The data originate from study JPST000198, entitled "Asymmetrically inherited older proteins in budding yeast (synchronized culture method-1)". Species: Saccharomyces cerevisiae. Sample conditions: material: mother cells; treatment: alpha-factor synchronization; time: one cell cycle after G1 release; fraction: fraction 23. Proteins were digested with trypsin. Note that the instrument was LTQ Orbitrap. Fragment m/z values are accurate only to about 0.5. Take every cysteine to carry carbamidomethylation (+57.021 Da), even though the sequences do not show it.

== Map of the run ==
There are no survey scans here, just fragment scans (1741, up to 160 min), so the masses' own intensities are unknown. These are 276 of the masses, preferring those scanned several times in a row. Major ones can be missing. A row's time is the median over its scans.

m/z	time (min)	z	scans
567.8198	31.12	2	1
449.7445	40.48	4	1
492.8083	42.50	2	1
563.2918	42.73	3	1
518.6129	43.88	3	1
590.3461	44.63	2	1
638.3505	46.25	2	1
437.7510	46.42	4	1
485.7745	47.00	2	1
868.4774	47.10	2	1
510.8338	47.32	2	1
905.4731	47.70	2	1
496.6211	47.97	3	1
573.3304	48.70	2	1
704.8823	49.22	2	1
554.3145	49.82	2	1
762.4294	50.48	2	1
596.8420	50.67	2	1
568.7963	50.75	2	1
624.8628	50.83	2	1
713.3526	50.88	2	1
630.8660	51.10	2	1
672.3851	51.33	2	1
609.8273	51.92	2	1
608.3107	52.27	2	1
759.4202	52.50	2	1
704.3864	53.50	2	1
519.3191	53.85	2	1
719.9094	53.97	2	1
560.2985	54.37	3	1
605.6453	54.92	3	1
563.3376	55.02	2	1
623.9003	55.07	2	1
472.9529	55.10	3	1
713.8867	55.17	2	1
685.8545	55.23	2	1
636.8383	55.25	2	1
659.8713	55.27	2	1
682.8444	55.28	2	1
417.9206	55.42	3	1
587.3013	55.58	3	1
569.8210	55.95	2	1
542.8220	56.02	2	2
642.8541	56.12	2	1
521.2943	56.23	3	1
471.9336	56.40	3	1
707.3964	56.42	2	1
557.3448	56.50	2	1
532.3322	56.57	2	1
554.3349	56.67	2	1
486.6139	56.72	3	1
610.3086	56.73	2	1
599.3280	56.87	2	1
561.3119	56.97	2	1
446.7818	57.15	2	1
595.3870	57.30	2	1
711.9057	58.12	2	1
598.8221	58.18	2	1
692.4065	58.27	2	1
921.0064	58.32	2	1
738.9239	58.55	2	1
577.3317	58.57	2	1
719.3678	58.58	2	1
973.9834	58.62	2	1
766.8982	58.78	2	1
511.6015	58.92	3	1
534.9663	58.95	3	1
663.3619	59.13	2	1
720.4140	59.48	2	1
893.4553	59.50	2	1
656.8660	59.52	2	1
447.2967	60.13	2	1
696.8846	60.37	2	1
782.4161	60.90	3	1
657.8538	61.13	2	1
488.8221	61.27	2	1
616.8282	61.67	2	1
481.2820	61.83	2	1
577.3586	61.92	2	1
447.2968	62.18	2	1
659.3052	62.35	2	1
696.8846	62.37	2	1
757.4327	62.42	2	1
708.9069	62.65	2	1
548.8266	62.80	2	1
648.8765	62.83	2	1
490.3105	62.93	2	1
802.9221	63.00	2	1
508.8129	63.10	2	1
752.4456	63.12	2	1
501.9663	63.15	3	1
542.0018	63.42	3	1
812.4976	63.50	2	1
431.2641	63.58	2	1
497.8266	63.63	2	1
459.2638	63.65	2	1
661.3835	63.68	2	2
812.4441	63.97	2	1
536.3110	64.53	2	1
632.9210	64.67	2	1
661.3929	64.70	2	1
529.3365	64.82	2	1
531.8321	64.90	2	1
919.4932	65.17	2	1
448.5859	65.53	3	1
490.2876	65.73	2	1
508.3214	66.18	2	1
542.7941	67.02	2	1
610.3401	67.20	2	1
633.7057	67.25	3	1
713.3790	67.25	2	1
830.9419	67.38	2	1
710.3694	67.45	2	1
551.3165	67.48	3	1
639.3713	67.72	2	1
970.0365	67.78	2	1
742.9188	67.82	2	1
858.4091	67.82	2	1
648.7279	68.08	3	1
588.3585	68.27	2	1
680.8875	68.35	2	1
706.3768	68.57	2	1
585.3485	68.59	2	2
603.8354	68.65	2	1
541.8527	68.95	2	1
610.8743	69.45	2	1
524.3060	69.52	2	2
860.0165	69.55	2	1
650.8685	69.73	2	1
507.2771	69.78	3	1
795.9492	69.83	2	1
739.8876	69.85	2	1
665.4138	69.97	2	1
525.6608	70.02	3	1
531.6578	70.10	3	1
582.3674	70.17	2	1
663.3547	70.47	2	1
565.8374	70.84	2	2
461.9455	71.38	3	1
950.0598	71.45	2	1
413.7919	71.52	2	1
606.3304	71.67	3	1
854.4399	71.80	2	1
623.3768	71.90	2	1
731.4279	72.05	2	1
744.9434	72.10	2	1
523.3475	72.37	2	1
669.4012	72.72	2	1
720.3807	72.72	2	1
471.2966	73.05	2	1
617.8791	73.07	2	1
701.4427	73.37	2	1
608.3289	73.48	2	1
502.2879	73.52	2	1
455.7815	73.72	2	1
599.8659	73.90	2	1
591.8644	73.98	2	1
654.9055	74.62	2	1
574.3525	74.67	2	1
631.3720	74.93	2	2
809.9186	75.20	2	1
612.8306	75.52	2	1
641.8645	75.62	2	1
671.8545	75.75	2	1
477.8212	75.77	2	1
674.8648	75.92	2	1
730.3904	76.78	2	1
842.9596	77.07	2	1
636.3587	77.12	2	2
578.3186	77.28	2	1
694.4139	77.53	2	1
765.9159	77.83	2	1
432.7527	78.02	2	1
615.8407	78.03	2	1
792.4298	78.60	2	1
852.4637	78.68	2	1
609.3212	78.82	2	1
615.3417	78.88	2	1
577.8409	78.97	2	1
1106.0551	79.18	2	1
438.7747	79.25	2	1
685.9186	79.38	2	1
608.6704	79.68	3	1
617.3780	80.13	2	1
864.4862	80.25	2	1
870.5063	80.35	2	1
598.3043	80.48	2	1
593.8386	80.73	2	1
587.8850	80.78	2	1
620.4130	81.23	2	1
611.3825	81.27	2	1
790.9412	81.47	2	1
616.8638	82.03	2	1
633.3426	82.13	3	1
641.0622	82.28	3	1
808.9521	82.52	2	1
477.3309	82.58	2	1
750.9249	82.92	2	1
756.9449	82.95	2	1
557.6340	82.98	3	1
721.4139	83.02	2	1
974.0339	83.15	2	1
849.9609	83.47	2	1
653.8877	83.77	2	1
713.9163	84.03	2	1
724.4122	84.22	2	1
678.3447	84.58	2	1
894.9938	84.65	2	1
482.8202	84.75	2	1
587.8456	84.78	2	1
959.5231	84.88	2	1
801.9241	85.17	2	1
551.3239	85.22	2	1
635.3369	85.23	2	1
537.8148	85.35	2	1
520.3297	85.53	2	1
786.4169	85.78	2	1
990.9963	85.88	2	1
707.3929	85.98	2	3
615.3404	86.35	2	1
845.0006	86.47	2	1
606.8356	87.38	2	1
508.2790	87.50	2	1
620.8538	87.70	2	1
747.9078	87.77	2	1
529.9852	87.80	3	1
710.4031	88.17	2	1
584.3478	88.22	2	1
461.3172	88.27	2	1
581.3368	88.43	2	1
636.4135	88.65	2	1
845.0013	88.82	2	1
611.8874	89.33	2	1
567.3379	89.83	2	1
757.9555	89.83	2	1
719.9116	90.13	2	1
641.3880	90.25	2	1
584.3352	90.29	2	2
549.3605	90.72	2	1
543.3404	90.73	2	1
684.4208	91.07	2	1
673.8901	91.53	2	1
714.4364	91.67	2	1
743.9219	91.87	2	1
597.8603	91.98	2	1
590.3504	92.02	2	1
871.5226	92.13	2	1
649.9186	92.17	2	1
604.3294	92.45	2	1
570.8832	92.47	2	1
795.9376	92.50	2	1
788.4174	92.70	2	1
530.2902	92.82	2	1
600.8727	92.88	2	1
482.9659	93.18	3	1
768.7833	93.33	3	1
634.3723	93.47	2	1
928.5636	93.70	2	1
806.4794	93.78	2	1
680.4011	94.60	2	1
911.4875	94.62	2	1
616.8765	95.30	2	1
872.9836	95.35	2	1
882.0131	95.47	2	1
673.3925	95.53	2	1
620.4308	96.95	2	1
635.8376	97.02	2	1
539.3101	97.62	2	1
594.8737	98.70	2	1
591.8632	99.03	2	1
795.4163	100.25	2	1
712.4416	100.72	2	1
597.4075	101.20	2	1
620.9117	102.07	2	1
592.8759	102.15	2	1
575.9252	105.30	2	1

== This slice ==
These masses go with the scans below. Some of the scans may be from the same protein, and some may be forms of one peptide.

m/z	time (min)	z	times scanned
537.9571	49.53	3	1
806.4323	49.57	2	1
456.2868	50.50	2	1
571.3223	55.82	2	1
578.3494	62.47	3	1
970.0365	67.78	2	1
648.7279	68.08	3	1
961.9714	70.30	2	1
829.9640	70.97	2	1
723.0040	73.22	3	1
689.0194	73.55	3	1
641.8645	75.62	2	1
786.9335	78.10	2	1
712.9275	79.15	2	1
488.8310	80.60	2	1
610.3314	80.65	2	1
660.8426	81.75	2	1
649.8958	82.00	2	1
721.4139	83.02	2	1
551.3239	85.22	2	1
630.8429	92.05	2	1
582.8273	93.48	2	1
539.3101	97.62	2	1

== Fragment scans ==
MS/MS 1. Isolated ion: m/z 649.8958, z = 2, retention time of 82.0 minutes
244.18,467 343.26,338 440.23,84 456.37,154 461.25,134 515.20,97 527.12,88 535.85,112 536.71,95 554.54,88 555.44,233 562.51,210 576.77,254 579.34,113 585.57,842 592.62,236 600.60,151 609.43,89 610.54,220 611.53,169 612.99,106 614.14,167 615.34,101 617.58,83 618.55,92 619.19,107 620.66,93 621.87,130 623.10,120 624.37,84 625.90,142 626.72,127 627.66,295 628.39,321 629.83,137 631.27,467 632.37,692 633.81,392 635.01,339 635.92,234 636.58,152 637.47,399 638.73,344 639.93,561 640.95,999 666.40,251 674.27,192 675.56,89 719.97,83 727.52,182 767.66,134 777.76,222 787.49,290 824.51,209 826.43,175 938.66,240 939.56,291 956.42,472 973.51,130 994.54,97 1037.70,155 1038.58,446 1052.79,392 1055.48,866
Top hit: VFNNGIVVLVPK
Certainty: very strong
From: Exosome complex exonuclease DIS3 (DIS3, Q08162)
Fragment ions: precursor-H2O++ (640.95), y2 (244.18), b10-NH3 (1038.58), y10 (1052.79), y3 (343.26), b9-NH3 (939.56), y9 (938.66), y5 (555.44), y8 (824.51), b8-NH3 (826.43), b10-H2O (1037.70), y4 (456.37), y11++ (600.60), y7 (767.66), b5-NH3 (515.20)

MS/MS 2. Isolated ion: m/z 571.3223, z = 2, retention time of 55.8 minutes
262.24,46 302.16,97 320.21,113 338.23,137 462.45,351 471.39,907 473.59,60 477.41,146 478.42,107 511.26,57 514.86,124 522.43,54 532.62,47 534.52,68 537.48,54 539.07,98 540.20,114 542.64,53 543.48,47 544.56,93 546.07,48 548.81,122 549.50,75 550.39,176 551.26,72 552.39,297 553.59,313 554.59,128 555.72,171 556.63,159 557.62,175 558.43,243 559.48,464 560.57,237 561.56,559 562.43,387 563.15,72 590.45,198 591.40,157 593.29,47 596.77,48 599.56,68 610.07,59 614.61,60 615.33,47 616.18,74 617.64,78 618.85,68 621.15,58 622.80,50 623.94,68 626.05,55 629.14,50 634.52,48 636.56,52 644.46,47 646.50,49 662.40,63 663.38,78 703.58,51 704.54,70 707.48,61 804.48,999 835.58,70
Top hit: LSHPNIVSFK
Certainty: very strong
From: Calcium/calmodulin-dependent protein kinase II (CMK2, P22517)
Fragment ions: y7 (804.48), y8++ (471.39), b3 (338.23), y9++ (514.86), b3-H2O (320.21), b6 (662.40), y6 (707.48), y5 (593.29), b6-H2O (644.46)

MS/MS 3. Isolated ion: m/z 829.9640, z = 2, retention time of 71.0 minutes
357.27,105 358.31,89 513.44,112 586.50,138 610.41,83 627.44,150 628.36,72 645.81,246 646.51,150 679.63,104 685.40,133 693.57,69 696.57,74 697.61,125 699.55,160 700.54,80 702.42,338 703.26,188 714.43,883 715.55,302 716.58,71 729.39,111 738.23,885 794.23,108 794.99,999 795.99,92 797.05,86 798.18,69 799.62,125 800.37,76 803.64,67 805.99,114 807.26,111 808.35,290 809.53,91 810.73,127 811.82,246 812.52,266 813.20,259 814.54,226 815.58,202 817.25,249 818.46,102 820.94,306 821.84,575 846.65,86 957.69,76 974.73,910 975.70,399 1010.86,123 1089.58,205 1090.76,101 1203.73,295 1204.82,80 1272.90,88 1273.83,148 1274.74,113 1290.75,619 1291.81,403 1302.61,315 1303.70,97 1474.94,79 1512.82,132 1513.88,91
Top hit: AIAISNDFISNRPIK
Certainty: very strong
From: tRNA dimethylallyltransferase (MOD5, P07884)
Fragment ions: y8 (974.73), y13++ (738.23), y6 (714.43), y11 (1290.75), precursor-NH3++ (821.84), y11 13C (1291.81), y8 13C (975.70), y12++ (702.42), b12 (1302.61), precursor-H2O++ (820.94), y6 13C (715.55), y10 (1203.73), y11++ (645.81), b8-H2O (814.54), y9 (1089.58), y5 (627.44), b7 (685.40), b14 (1512.82), y4 (513.44), y3 (357.27), y9 13C (1090.76), b12 13C (1303.70), b14 13C (1513.88), y5-NH3 (610.41), y10 13C (1204.82), y13 (1474.94), y8-NH3 (957.69), y6-H2O (696.57), y5 13C (628.36), y12-H2O++ (693.57)

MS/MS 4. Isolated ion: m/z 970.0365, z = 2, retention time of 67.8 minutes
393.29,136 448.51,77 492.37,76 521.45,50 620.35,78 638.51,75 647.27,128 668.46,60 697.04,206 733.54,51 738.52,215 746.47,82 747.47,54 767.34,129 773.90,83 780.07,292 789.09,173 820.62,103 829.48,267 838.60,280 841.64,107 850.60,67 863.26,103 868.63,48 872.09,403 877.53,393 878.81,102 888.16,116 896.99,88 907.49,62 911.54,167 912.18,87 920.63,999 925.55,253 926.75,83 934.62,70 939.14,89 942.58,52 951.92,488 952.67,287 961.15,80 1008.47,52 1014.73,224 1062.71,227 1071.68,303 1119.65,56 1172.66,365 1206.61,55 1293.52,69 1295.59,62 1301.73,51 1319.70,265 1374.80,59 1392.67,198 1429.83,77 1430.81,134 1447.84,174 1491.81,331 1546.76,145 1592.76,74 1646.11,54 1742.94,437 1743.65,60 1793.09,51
Top hit: VPPVVQFTGHGSSVVTTVK
Certainty: very strong
From: Actin-interacting protein 1 (AIP1, P46680)
Fragment ions: y18++ (920.63), y17 (1742.94), y17++ (872.09), y9 (877.53), y12 (1172.66), b15 (1491.81), y11 (1071.68), y13 (1319.70), b9 (925.55), b10 (1062.71), y10 (1014.73), b14++ (697.04), b14 (1392.67), y14 (1447.84), y18-H2O++ (911.54), y15 (1546.76), b4 (393.29), y14-NH3 (1430.81), b7 (767.34), b13++ (647.27), y8 (820.62), b18++ (896.99), y15++ (773.90), b9 13C (926.75), b15++ (746.47), precursor-H2O++ (961.15), b6 (620.35), y4 (448.51), y14-H2O (1429.83), b5 (492.37), b16 (1592.76), b8-H2O (850.60), b9-H2O (907.49), b14-H2O (1374.80), b11 (1119.65), b12 (1206.61), b18 (1793.09), y13-H2O (1301.73), y7 (733.54), b8 (868.63)

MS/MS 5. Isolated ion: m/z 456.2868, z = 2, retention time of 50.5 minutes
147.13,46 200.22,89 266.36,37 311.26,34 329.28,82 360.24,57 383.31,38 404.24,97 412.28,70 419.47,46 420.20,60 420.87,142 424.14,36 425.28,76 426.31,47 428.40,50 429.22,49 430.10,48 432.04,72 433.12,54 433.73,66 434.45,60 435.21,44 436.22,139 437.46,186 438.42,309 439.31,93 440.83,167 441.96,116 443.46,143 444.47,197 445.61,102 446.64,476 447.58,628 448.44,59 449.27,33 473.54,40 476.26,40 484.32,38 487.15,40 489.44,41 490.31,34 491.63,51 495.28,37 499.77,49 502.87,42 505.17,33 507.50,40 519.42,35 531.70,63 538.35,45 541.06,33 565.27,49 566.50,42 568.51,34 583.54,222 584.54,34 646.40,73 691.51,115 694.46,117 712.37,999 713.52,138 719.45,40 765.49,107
Top hit: no peptide assigned

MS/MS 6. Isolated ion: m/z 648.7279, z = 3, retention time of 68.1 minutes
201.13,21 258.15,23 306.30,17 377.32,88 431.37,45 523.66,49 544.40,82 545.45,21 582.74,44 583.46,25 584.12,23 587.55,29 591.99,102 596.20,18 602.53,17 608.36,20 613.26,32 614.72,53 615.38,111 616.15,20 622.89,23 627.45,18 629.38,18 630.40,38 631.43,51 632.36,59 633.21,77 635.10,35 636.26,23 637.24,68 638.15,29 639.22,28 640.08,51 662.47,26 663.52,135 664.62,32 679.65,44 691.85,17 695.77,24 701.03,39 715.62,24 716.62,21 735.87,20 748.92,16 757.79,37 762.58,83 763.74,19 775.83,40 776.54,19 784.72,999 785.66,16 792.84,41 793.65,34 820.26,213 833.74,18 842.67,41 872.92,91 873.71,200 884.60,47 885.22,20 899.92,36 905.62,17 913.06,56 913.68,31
Top hit: no confident match

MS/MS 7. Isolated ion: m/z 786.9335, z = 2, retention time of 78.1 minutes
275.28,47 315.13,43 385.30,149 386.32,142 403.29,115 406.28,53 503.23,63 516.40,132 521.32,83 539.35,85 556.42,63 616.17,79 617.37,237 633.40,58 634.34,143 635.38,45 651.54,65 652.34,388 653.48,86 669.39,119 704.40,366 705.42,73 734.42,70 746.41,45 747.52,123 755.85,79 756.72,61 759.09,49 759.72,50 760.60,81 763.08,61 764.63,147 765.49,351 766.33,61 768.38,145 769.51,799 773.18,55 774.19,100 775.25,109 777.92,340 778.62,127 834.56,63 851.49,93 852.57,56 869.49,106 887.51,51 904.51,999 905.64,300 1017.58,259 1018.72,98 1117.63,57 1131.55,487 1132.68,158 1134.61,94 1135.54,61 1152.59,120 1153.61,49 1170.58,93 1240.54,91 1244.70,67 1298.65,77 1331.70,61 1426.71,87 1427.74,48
Top hit: GPSSLNILSSTIQQK
Certainty: very strong
From: Transcription factor tau 131 kDa subunit (TFC4, P33339)
Fragment ions: y8 (904.51), y10 (1131.55), b7-NH3 (652.34), y6 (704.40), b8-NH3 (765.49), precursor-H2O++ (777.92), y8 13C (905.64), y9 (1017.58), y5 (617.37), y10 13C (1132.68), y3-H2O (385.30), y4 (516.40), b12-H2O (1152.59), b7 (669.39), y3 (403.29), b9 (869.49), y9 13C (1018.72), b12 (1170.58), b9-H2O (851.49), b14 (1426.71), b7-NH3 13C (653.48), b6-NH3 (539.35), b13 (1298.65), y6 13C (705.42), y11 (1244.70), b6 (556.42), y12 (1331.70), b8-NH3 13C (766.33), y8-NH3 (887.51), b14 13C (1427.74), y2 (275.28)

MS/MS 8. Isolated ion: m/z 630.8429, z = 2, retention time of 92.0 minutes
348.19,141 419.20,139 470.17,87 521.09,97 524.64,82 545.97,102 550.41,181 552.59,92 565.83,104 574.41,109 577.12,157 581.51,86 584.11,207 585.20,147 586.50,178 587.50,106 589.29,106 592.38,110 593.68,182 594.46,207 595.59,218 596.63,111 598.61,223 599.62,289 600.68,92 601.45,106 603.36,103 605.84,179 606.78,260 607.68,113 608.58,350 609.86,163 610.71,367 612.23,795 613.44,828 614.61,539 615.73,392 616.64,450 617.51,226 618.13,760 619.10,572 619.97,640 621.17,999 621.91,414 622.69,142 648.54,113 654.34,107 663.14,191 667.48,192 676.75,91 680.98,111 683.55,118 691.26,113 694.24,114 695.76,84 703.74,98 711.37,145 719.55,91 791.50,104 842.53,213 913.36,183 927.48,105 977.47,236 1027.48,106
Top hit: GIIWQLMANSK
Certainty: very strong
From: GTPase-activating protein GYP5 (GYP5, Q12344)
Fragment ions: precursor-H2O++ (621.91), y8 (977.47), b7 (842.53), y6 (663.14), b8 (913.36), y5 (550.41), b6 (711.37), y3 (348.19), y4 (419.20), b9 (1027.48), y7 (791.50), y9++ (545.97), b4 (470.17)

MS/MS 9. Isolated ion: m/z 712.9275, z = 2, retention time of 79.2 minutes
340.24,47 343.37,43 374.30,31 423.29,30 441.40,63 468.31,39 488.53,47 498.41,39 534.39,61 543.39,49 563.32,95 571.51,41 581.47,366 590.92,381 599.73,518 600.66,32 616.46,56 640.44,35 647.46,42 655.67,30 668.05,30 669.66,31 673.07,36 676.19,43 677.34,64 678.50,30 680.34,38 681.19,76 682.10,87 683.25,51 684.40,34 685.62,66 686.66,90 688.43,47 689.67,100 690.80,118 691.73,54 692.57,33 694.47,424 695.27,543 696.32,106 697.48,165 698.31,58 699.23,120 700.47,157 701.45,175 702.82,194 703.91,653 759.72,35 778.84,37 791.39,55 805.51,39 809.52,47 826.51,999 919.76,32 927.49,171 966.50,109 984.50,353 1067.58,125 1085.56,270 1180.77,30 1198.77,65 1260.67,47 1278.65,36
Top hit: LLLTGTPLQNNLK
Certainty: very strong
From: ATP-dependent helicase FUN30 (FUN30, P31380)
Fragment ions: y7 (826.51), precursor-H2O++ (703.91), y11++ (599.73), y11-H2O++ (590.92), y9 (984.50), y10 (1085.56), y8 (927.49), y10-H2O (1067.58), y9-H2O (966.50), y11 (1198.77), b4 (441.40), b8-H2O (791.39), y10++ (543.39), b3 (340.24), b12-H2O (1260.67), b8 (809.52), b5 (498.41), b12 (1278.65), y3 (374.30), b4-H2O (423.29)

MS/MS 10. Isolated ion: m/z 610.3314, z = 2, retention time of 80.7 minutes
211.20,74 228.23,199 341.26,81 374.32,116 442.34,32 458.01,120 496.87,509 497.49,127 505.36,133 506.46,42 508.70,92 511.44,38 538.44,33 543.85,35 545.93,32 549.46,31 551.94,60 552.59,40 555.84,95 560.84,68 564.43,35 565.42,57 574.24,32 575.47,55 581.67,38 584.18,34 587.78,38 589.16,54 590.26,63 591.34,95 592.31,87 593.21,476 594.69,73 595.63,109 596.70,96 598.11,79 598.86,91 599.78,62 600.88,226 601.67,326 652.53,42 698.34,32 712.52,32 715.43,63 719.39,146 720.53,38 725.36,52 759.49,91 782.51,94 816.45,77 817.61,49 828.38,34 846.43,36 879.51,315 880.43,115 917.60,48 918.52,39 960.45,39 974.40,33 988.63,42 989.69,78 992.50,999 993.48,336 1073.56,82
Top hit: VQLCTLMNIK
Certainty: very strong
From: Biotin synthase, mitochondrial (BIO2, P32451)
Fragment ions: y8 (992.50), y8++ (496.87), y8 13C (993.48), precursor-H2O++ (601.67), y7 (879.51), b2 (228.23), y6 (719.39), y4 (505.36), y3 (374.32), y7 13C (880.43), b9 (1073.56), b3 (341.26), b2-NH3 (211.20), y9++ (560.84), b6 (715.43), y4 13C (506.46), b8 (960.45), y6 13C (720.53), b7 (846.43), b7-H2O (828.38), b6-NH3 (698.34)

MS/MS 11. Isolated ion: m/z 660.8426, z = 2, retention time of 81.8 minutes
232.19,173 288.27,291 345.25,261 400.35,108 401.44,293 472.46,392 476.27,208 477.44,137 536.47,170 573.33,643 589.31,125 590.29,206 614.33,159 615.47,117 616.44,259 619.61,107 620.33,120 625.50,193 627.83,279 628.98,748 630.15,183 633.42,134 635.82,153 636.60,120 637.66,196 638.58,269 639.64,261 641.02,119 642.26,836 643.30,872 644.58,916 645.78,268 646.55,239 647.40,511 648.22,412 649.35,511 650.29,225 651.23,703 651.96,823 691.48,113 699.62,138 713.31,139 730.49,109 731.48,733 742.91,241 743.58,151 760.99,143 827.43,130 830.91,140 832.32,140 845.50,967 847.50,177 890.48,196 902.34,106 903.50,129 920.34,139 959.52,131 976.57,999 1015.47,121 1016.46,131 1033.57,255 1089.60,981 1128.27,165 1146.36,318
Top hit: ACLMNSATALLR
Certainty: very strong
From: Helicase SEN1 (SEN1, Q00416)
Fragment ions: y9 (976.57), y10 (1089.60), y8 (845.50), y6 (644.58), precursor-H2O++ (651.96), y7 (731.48), y5 (573.33), y4 (472.46), y3 (401.44), y2 (288.27), b3 (345.25), b10 (1033.57), b4 (476.27), b5 (590.29), y11++ (625.50), b2 (232.19), b8-NH3 (832.32), b9 (920.34), y9-NH3 (959.52), b10-NH3 (1016.46), b9-NH3 (903.50), b10-H2O (1015.47), b7-H2O (730.49), b9-H2O (902.34)

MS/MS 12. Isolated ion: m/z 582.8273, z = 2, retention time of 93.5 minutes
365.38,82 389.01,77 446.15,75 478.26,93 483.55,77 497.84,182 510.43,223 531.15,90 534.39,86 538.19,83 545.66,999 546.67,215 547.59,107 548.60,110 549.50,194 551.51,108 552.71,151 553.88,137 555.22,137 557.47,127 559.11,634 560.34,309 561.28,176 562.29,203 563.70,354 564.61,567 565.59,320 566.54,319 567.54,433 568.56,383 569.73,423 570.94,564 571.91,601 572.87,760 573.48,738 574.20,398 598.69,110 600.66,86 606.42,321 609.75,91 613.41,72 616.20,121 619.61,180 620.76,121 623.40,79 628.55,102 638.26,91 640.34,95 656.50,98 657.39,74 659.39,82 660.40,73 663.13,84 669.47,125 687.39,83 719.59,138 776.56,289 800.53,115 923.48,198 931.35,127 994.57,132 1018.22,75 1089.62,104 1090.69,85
Top hit: GIAFGLGAIMSK
Certainty: very strong
From: Proteasome component ECM29 (ECM29, P38737)
Fragment ions: precursor-H2O++ (573.48), y6 (606.42), y8 (776.56), y9 (923.48), y5 (549.50), y10++ (497.84), y7 (719.59), y10 (994.57), b8-H2O (669.47), b9 (800.53), y4 (478.26), b8 (687.39), y3 (365.38), y8++ (389.01), b5 (446.15)

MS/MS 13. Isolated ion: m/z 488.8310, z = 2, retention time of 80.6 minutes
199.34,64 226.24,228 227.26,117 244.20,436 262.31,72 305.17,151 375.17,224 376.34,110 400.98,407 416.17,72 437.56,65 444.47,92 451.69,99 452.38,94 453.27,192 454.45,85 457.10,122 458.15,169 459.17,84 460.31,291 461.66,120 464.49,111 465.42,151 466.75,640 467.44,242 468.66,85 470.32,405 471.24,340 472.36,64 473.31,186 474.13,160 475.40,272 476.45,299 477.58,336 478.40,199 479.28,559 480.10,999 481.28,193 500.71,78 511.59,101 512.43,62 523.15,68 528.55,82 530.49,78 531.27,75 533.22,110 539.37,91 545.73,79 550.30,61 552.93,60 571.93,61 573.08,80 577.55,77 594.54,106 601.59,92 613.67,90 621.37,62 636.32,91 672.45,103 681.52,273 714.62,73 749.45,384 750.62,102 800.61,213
Top hit: KVFILTKK
Certainty: strong
From: Myosin-3 (MYO3, P36006)
Fragment ions: precursor-H2O++ (480.10), b4-H2O (470.32), y6 (749.45), b3 (375.17), y6 13C (750.62), b5 (601.59)

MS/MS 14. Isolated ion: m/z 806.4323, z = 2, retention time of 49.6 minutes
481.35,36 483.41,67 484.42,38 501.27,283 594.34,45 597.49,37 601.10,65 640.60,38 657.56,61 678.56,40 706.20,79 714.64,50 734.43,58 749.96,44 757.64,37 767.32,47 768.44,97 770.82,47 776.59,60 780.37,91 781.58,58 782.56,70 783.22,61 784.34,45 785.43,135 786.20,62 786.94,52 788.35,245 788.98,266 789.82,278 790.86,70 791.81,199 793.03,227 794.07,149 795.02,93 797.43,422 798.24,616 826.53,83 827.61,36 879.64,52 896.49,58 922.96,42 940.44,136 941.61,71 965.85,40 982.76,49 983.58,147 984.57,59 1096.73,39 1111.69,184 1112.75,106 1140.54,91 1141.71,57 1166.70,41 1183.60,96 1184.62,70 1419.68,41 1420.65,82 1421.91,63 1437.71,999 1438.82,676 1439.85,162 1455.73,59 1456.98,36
Top hit: LANISISQQRPNDR
Certainty: very strong
From: Elongation factor 1 alpha-like protein (HBS1, P32769)
Fragment ions: b13 (1437.71), b13 13C (1438.82), precursor-H2O++ (797.43), y4 (501.27), b10 (1111.69), y8-NH3 (983.58), y6 (785.43), b10 13C (1112.75), y6-NH3 (768.44), y10-NH3 (1183.60), b13-NH3 (1420.65), y10-NH3 13C (1184.62), y8-NH3 13C (984.57), y7-NH3 (896.49), y12++ (714.64), y6-H2O (767.32), b6-H2O (594.34), y13++ (749.96), b13-H2O (1419.68), b5-H2O (481.35)

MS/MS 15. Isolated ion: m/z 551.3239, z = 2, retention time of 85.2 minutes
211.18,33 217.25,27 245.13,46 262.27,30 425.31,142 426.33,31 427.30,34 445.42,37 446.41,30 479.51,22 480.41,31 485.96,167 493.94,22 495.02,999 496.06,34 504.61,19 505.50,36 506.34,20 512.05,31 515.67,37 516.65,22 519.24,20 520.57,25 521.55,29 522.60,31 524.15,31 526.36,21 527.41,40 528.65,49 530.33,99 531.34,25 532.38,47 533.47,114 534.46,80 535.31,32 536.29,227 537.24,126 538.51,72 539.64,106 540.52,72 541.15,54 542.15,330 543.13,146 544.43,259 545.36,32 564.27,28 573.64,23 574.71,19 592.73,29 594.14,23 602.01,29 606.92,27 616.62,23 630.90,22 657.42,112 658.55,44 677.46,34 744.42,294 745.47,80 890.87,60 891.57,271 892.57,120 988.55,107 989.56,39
Top hit: IPFSILYSR[Label:13C(6)]
Certainty: very strong
From: 1,3-beta-glucan synthase component FKS1 (FKS1, P38631) (or a close relative)
Fragment ions: y8++ (495.02), precursor-H2O++ (542.15), y6 (744.42), y7 (891.57), y4 (544.43), y8-H2O++ (485.96), y7 13C (892.57), y5 (657.42), y8 (988.55), a5 (530.33), y6 13C (745.47), y5 13C (658.55), y8 13C (989.56), b4-H2O (427.30), b2 (211.18), y4 13C (545.36), y4-H2O (526.36)

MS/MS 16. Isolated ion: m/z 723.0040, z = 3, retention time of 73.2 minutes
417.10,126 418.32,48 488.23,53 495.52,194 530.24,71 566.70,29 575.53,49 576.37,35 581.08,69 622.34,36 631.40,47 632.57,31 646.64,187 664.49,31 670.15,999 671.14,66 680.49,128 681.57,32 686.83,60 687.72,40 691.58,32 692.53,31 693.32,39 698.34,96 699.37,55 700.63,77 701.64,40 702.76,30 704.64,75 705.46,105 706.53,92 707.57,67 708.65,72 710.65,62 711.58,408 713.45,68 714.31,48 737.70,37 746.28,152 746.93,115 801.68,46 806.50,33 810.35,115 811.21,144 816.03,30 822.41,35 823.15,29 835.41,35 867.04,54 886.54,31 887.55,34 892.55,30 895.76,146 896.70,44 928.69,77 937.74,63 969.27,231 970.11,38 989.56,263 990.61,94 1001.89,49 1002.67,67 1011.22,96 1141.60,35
Top hit: ETFGLKPMNCPGHCLMFK
Certainty: very strong
From: Threonine--tRNA ligase, cytoplasmic (THS1, P04801)
Fragment ions: y8 (989.56), y16++ (969.27), y8++ (495.52), y16+++ (646.64), y12++ (746.28), y15++ (895.76), y17+++ or y5-H2O (680.49), b4-H2O (417.10), y13++ (810.35), y5 (698.34), y8 13C (990.61), b5-H2O (530.24), y5 13C (699.37), y14++ (867.04), y6 (835.41), y7 (892.55)

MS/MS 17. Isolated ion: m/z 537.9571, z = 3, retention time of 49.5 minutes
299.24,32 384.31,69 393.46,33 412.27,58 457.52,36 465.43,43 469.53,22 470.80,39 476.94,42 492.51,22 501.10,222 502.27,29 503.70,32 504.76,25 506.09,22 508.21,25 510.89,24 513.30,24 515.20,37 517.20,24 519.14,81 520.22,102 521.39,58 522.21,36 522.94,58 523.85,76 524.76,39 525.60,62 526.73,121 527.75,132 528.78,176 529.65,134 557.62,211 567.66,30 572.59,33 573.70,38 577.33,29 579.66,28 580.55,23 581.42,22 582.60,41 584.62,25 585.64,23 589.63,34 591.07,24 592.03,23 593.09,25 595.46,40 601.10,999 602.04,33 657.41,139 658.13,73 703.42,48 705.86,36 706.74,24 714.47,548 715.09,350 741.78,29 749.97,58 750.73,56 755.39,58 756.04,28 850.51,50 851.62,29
Top hit: LANISISQQRPNDR
Certainty: very strong
From: Elongation factor 1 alpha-like protein (HBS1, P32769)
Fragment ions: y10++ (601.10), y12++ (714.47), y8++ or y4 (501.10), y9++ (557.62), y5 or y11++ (657.41), b4 (412.27), b3 (299.24)

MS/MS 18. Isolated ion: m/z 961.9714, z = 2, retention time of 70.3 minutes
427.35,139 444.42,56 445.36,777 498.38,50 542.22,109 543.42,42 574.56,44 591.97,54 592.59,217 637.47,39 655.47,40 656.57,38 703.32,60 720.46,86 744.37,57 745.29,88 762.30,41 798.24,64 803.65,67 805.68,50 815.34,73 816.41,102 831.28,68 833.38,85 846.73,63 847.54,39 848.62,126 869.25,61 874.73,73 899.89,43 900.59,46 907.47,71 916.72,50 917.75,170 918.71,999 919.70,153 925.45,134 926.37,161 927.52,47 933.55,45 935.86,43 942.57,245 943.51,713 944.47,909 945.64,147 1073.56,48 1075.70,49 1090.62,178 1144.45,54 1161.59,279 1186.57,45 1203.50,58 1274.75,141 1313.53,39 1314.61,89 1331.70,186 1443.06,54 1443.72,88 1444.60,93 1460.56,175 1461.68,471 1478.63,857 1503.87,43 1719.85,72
Top hit: ANSFTQLAQNQQFPGSGK
Certainty: very strong
From: SED5-binding protein 2 (SFB2, P53953)
Fragment ions: b9-NH3 or y9-H2O (944.47), b13 (1478.63), y5 (445.36), b9-H2O (943.51), b13-NH3 (1461.68), y11 (1161.59), y6 (592.59), b12 (1331.70), y10 (1090.62), y17-H2O++ (917.75), y12 (1274.75), y5-H2O (427.35), y8 (848.62), b8-NH3 (816.41), b12-NH3 (1314.61), b7-NH3 (745.29), y7 (720.46), b8 (833.38), b16 (1719.85), b7-H2O (744.37), b10 (1075.70), y10-NH3 (1073.56), a9 (933.55), b11-NH3 (1186.57), y14 (1503.87)

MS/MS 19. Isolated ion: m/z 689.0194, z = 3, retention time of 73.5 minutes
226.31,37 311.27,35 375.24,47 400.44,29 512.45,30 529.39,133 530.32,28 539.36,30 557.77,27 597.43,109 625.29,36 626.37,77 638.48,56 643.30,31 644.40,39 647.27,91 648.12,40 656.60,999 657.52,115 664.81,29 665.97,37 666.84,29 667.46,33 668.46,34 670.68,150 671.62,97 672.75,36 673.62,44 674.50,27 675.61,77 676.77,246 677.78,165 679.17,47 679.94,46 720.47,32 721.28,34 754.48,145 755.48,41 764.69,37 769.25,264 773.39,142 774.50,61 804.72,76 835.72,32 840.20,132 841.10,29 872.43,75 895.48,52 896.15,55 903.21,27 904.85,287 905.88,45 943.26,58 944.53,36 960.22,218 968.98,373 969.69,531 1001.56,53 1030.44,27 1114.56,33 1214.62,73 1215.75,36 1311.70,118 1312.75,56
Top hit: KEEAAPKPPSSAVFSMFGGK
Certainty: very strong
From: Ran-specific GTPase-activating protein 1 (YRB1, P41920)
Fragment ions: y13++ (656.60), y19++ (968.98), y18++ (904.85), y15++ (769.25), b19++ or y19-H2O++ (960.22), b7 (754.48), y7 (773.39), b5 (529.39), y17++ (840.20), y13 (1311.70), b12++ (597.43), b13++ or y13-H2O++ (647.27), y8 (872.43), y12 (1214.62), y7 13C (774.50), y13 13C (1312.75), y12 13C (1215.75), y5 (539.36), b5 13C (530.32), b17++ (903.21)

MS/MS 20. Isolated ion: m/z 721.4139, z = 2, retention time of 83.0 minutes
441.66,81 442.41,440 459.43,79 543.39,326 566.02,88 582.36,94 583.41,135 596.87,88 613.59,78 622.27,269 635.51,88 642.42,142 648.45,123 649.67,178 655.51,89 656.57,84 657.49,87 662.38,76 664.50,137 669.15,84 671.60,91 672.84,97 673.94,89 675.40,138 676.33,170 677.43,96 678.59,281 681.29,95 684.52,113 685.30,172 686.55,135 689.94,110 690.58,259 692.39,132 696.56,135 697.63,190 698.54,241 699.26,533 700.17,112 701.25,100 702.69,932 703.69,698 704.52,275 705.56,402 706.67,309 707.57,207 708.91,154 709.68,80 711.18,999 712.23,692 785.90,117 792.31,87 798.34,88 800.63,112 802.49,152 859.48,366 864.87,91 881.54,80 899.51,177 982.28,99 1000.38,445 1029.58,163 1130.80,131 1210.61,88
Top hit: VVITGLGCVTPLGR
Certainty: very strong
From: 3-oxoacyl-[acyl-carrier-protein] synthase homolog (CEM1, P39525)
Fragment ions: y4 (442.41), y8 (859.48), y5 (543.39), b9 (899.51), y10 (1029.58), y7 (802.49), y6 (642.42), b6 (583.41), y11++ (566.02), b9-H2O (881.54), y12-H2O++ (613.59)

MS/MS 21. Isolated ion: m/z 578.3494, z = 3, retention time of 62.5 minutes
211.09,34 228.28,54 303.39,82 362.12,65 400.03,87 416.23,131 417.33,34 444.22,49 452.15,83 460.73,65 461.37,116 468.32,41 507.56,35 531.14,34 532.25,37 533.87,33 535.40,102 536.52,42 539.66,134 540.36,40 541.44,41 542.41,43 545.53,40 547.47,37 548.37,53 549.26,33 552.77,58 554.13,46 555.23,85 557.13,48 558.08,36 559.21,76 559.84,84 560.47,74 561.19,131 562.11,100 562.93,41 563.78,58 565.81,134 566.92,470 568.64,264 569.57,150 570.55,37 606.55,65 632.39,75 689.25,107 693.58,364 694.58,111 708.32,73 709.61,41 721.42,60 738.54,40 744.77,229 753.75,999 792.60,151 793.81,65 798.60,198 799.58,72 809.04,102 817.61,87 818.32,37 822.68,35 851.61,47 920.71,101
Top hit: VQELLHSKPSLLLQK
Certainty: very strong
From: Probable 26S proteasome regulatory subunit p28 (NAS6, P50086)
Fragment ions: y13++ (753.75), y10-H2O++ (566.92), y7 (798.60), y12++ (689.25), y14++ (817.61), y7++ (400.03), b4-H2O (452.15), y11++ (632.39), b10++ (560.47), y7 13C (799.58), b2 (228.28), b8++ (468.32), b2-NH3 (211.09)

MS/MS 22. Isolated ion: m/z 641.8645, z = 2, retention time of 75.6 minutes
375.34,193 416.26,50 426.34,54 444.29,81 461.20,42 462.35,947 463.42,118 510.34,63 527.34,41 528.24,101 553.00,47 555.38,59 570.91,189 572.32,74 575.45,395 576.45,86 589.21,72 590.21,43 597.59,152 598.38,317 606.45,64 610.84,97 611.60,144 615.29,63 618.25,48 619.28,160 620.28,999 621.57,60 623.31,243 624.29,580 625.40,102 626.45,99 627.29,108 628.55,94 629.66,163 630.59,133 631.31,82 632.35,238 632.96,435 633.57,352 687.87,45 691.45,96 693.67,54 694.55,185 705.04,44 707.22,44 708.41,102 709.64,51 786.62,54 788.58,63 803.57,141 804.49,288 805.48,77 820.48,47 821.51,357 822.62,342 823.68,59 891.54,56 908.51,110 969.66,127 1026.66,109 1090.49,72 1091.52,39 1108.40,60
Top hit: AANGFQLISTVR[Label:13C(6)]
Certainty: very strong
From: Midasin (MDN1, Q12019)
Fragment ions: precursor-H2O++ (632.96), y7 (822.62), y7-H2O (804.49), y10++ (570.91), y6 (694.55), y8 (969.66), y9 (1026.66), b5-NH3 (444.29), b6-NH3 (572.32), b6 (589.21), y11++ (606.45), y7 13C (823.68), b5 (461.20)

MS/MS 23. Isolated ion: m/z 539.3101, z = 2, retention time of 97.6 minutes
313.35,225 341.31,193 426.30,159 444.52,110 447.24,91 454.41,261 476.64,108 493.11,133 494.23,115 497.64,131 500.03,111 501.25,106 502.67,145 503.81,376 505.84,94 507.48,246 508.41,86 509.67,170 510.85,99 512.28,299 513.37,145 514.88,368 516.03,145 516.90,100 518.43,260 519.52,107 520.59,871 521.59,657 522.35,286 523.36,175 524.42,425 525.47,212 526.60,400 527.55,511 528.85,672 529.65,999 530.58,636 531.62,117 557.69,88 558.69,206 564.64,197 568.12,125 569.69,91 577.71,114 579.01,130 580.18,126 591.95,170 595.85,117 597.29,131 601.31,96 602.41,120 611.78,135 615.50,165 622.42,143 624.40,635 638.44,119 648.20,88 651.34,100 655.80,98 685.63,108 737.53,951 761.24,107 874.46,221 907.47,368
Top hit: GLGLICFLGK
Certainty: very strong
From: Uncharacterized protein YGR122W (YGR122W, P53272)
Fragment ions: y6 (737.53), y5 (624.40), y8 (907.47), b5 (454.41), b4 (341.31)

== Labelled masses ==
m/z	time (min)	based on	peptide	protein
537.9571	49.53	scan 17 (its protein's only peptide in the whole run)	LANISISQQRPNDR	HBS1 (rests on one peptide)
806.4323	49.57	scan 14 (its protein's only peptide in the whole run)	LANISISQQRPNDR	HBS1 (rests on one peptide)
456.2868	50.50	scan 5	not assigned	-
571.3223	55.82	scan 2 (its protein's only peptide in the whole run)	LSHPNIVSFK	CMK2 (rests on one peptide)
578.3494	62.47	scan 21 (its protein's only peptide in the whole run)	VQELLHSKPSLLLQK	NAS6 (rests on one peptide)
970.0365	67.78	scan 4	VPPVVQFTGHGSSVVTTVK	AIP1
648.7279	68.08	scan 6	not assigned	-
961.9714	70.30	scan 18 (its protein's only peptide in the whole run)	ANSFTQLAQNQQFPGSGK	SFB2 (rests on one peptide)
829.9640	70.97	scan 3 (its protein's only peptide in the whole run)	AIAISNDFISNRPIK	MOD5 (rests on one peptide)
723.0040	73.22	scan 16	ETFGLKPMNCPGHCLMFK	THS1
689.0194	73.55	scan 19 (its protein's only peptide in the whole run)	KEEAAPKPPSSAVFSMFGGK	YRB1 (rests on one peptide)
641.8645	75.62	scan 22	AANGFQLISTVR[Label:13C(6)]	MDN1
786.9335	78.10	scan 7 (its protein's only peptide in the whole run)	GPSSLNILSSTIQQK	TFC4 (rests on one peptide)
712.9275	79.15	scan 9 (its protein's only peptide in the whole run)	LLLTGTPLQNNLK	FUN30 (rests on one peptide)
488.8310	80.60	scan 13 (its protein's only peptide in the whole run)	KVFILTKK	MYO3 (rests on one peptide)
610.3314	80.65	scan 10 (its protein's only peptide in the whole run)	VQLCTLMNIK	BIO2 (rests on one peptide)
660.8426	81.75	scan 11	ACLMNSATALLR	SEN1
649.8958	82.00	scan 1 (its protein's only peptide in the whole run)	VFNNGIVVLVPK	DIS3 (rests on one peptide)
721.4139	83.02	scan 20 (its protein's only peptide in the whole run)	VVITGLGCVTPLGR	CEM1 (rests on one peptide)
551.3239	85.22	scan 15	IPFSILYSR[Label:13C(6)]	FKS1 (or a close relative)
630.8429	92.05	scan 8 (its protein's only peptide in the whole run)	GIIWQLMANSK	GYP5 (rests on one peptide)
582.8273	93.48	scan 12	GIAFGLGAIMSK	ECM29
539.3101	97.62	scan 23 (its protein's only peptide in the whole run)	GLGLICFLGK	YGR122W (rests on one peptide)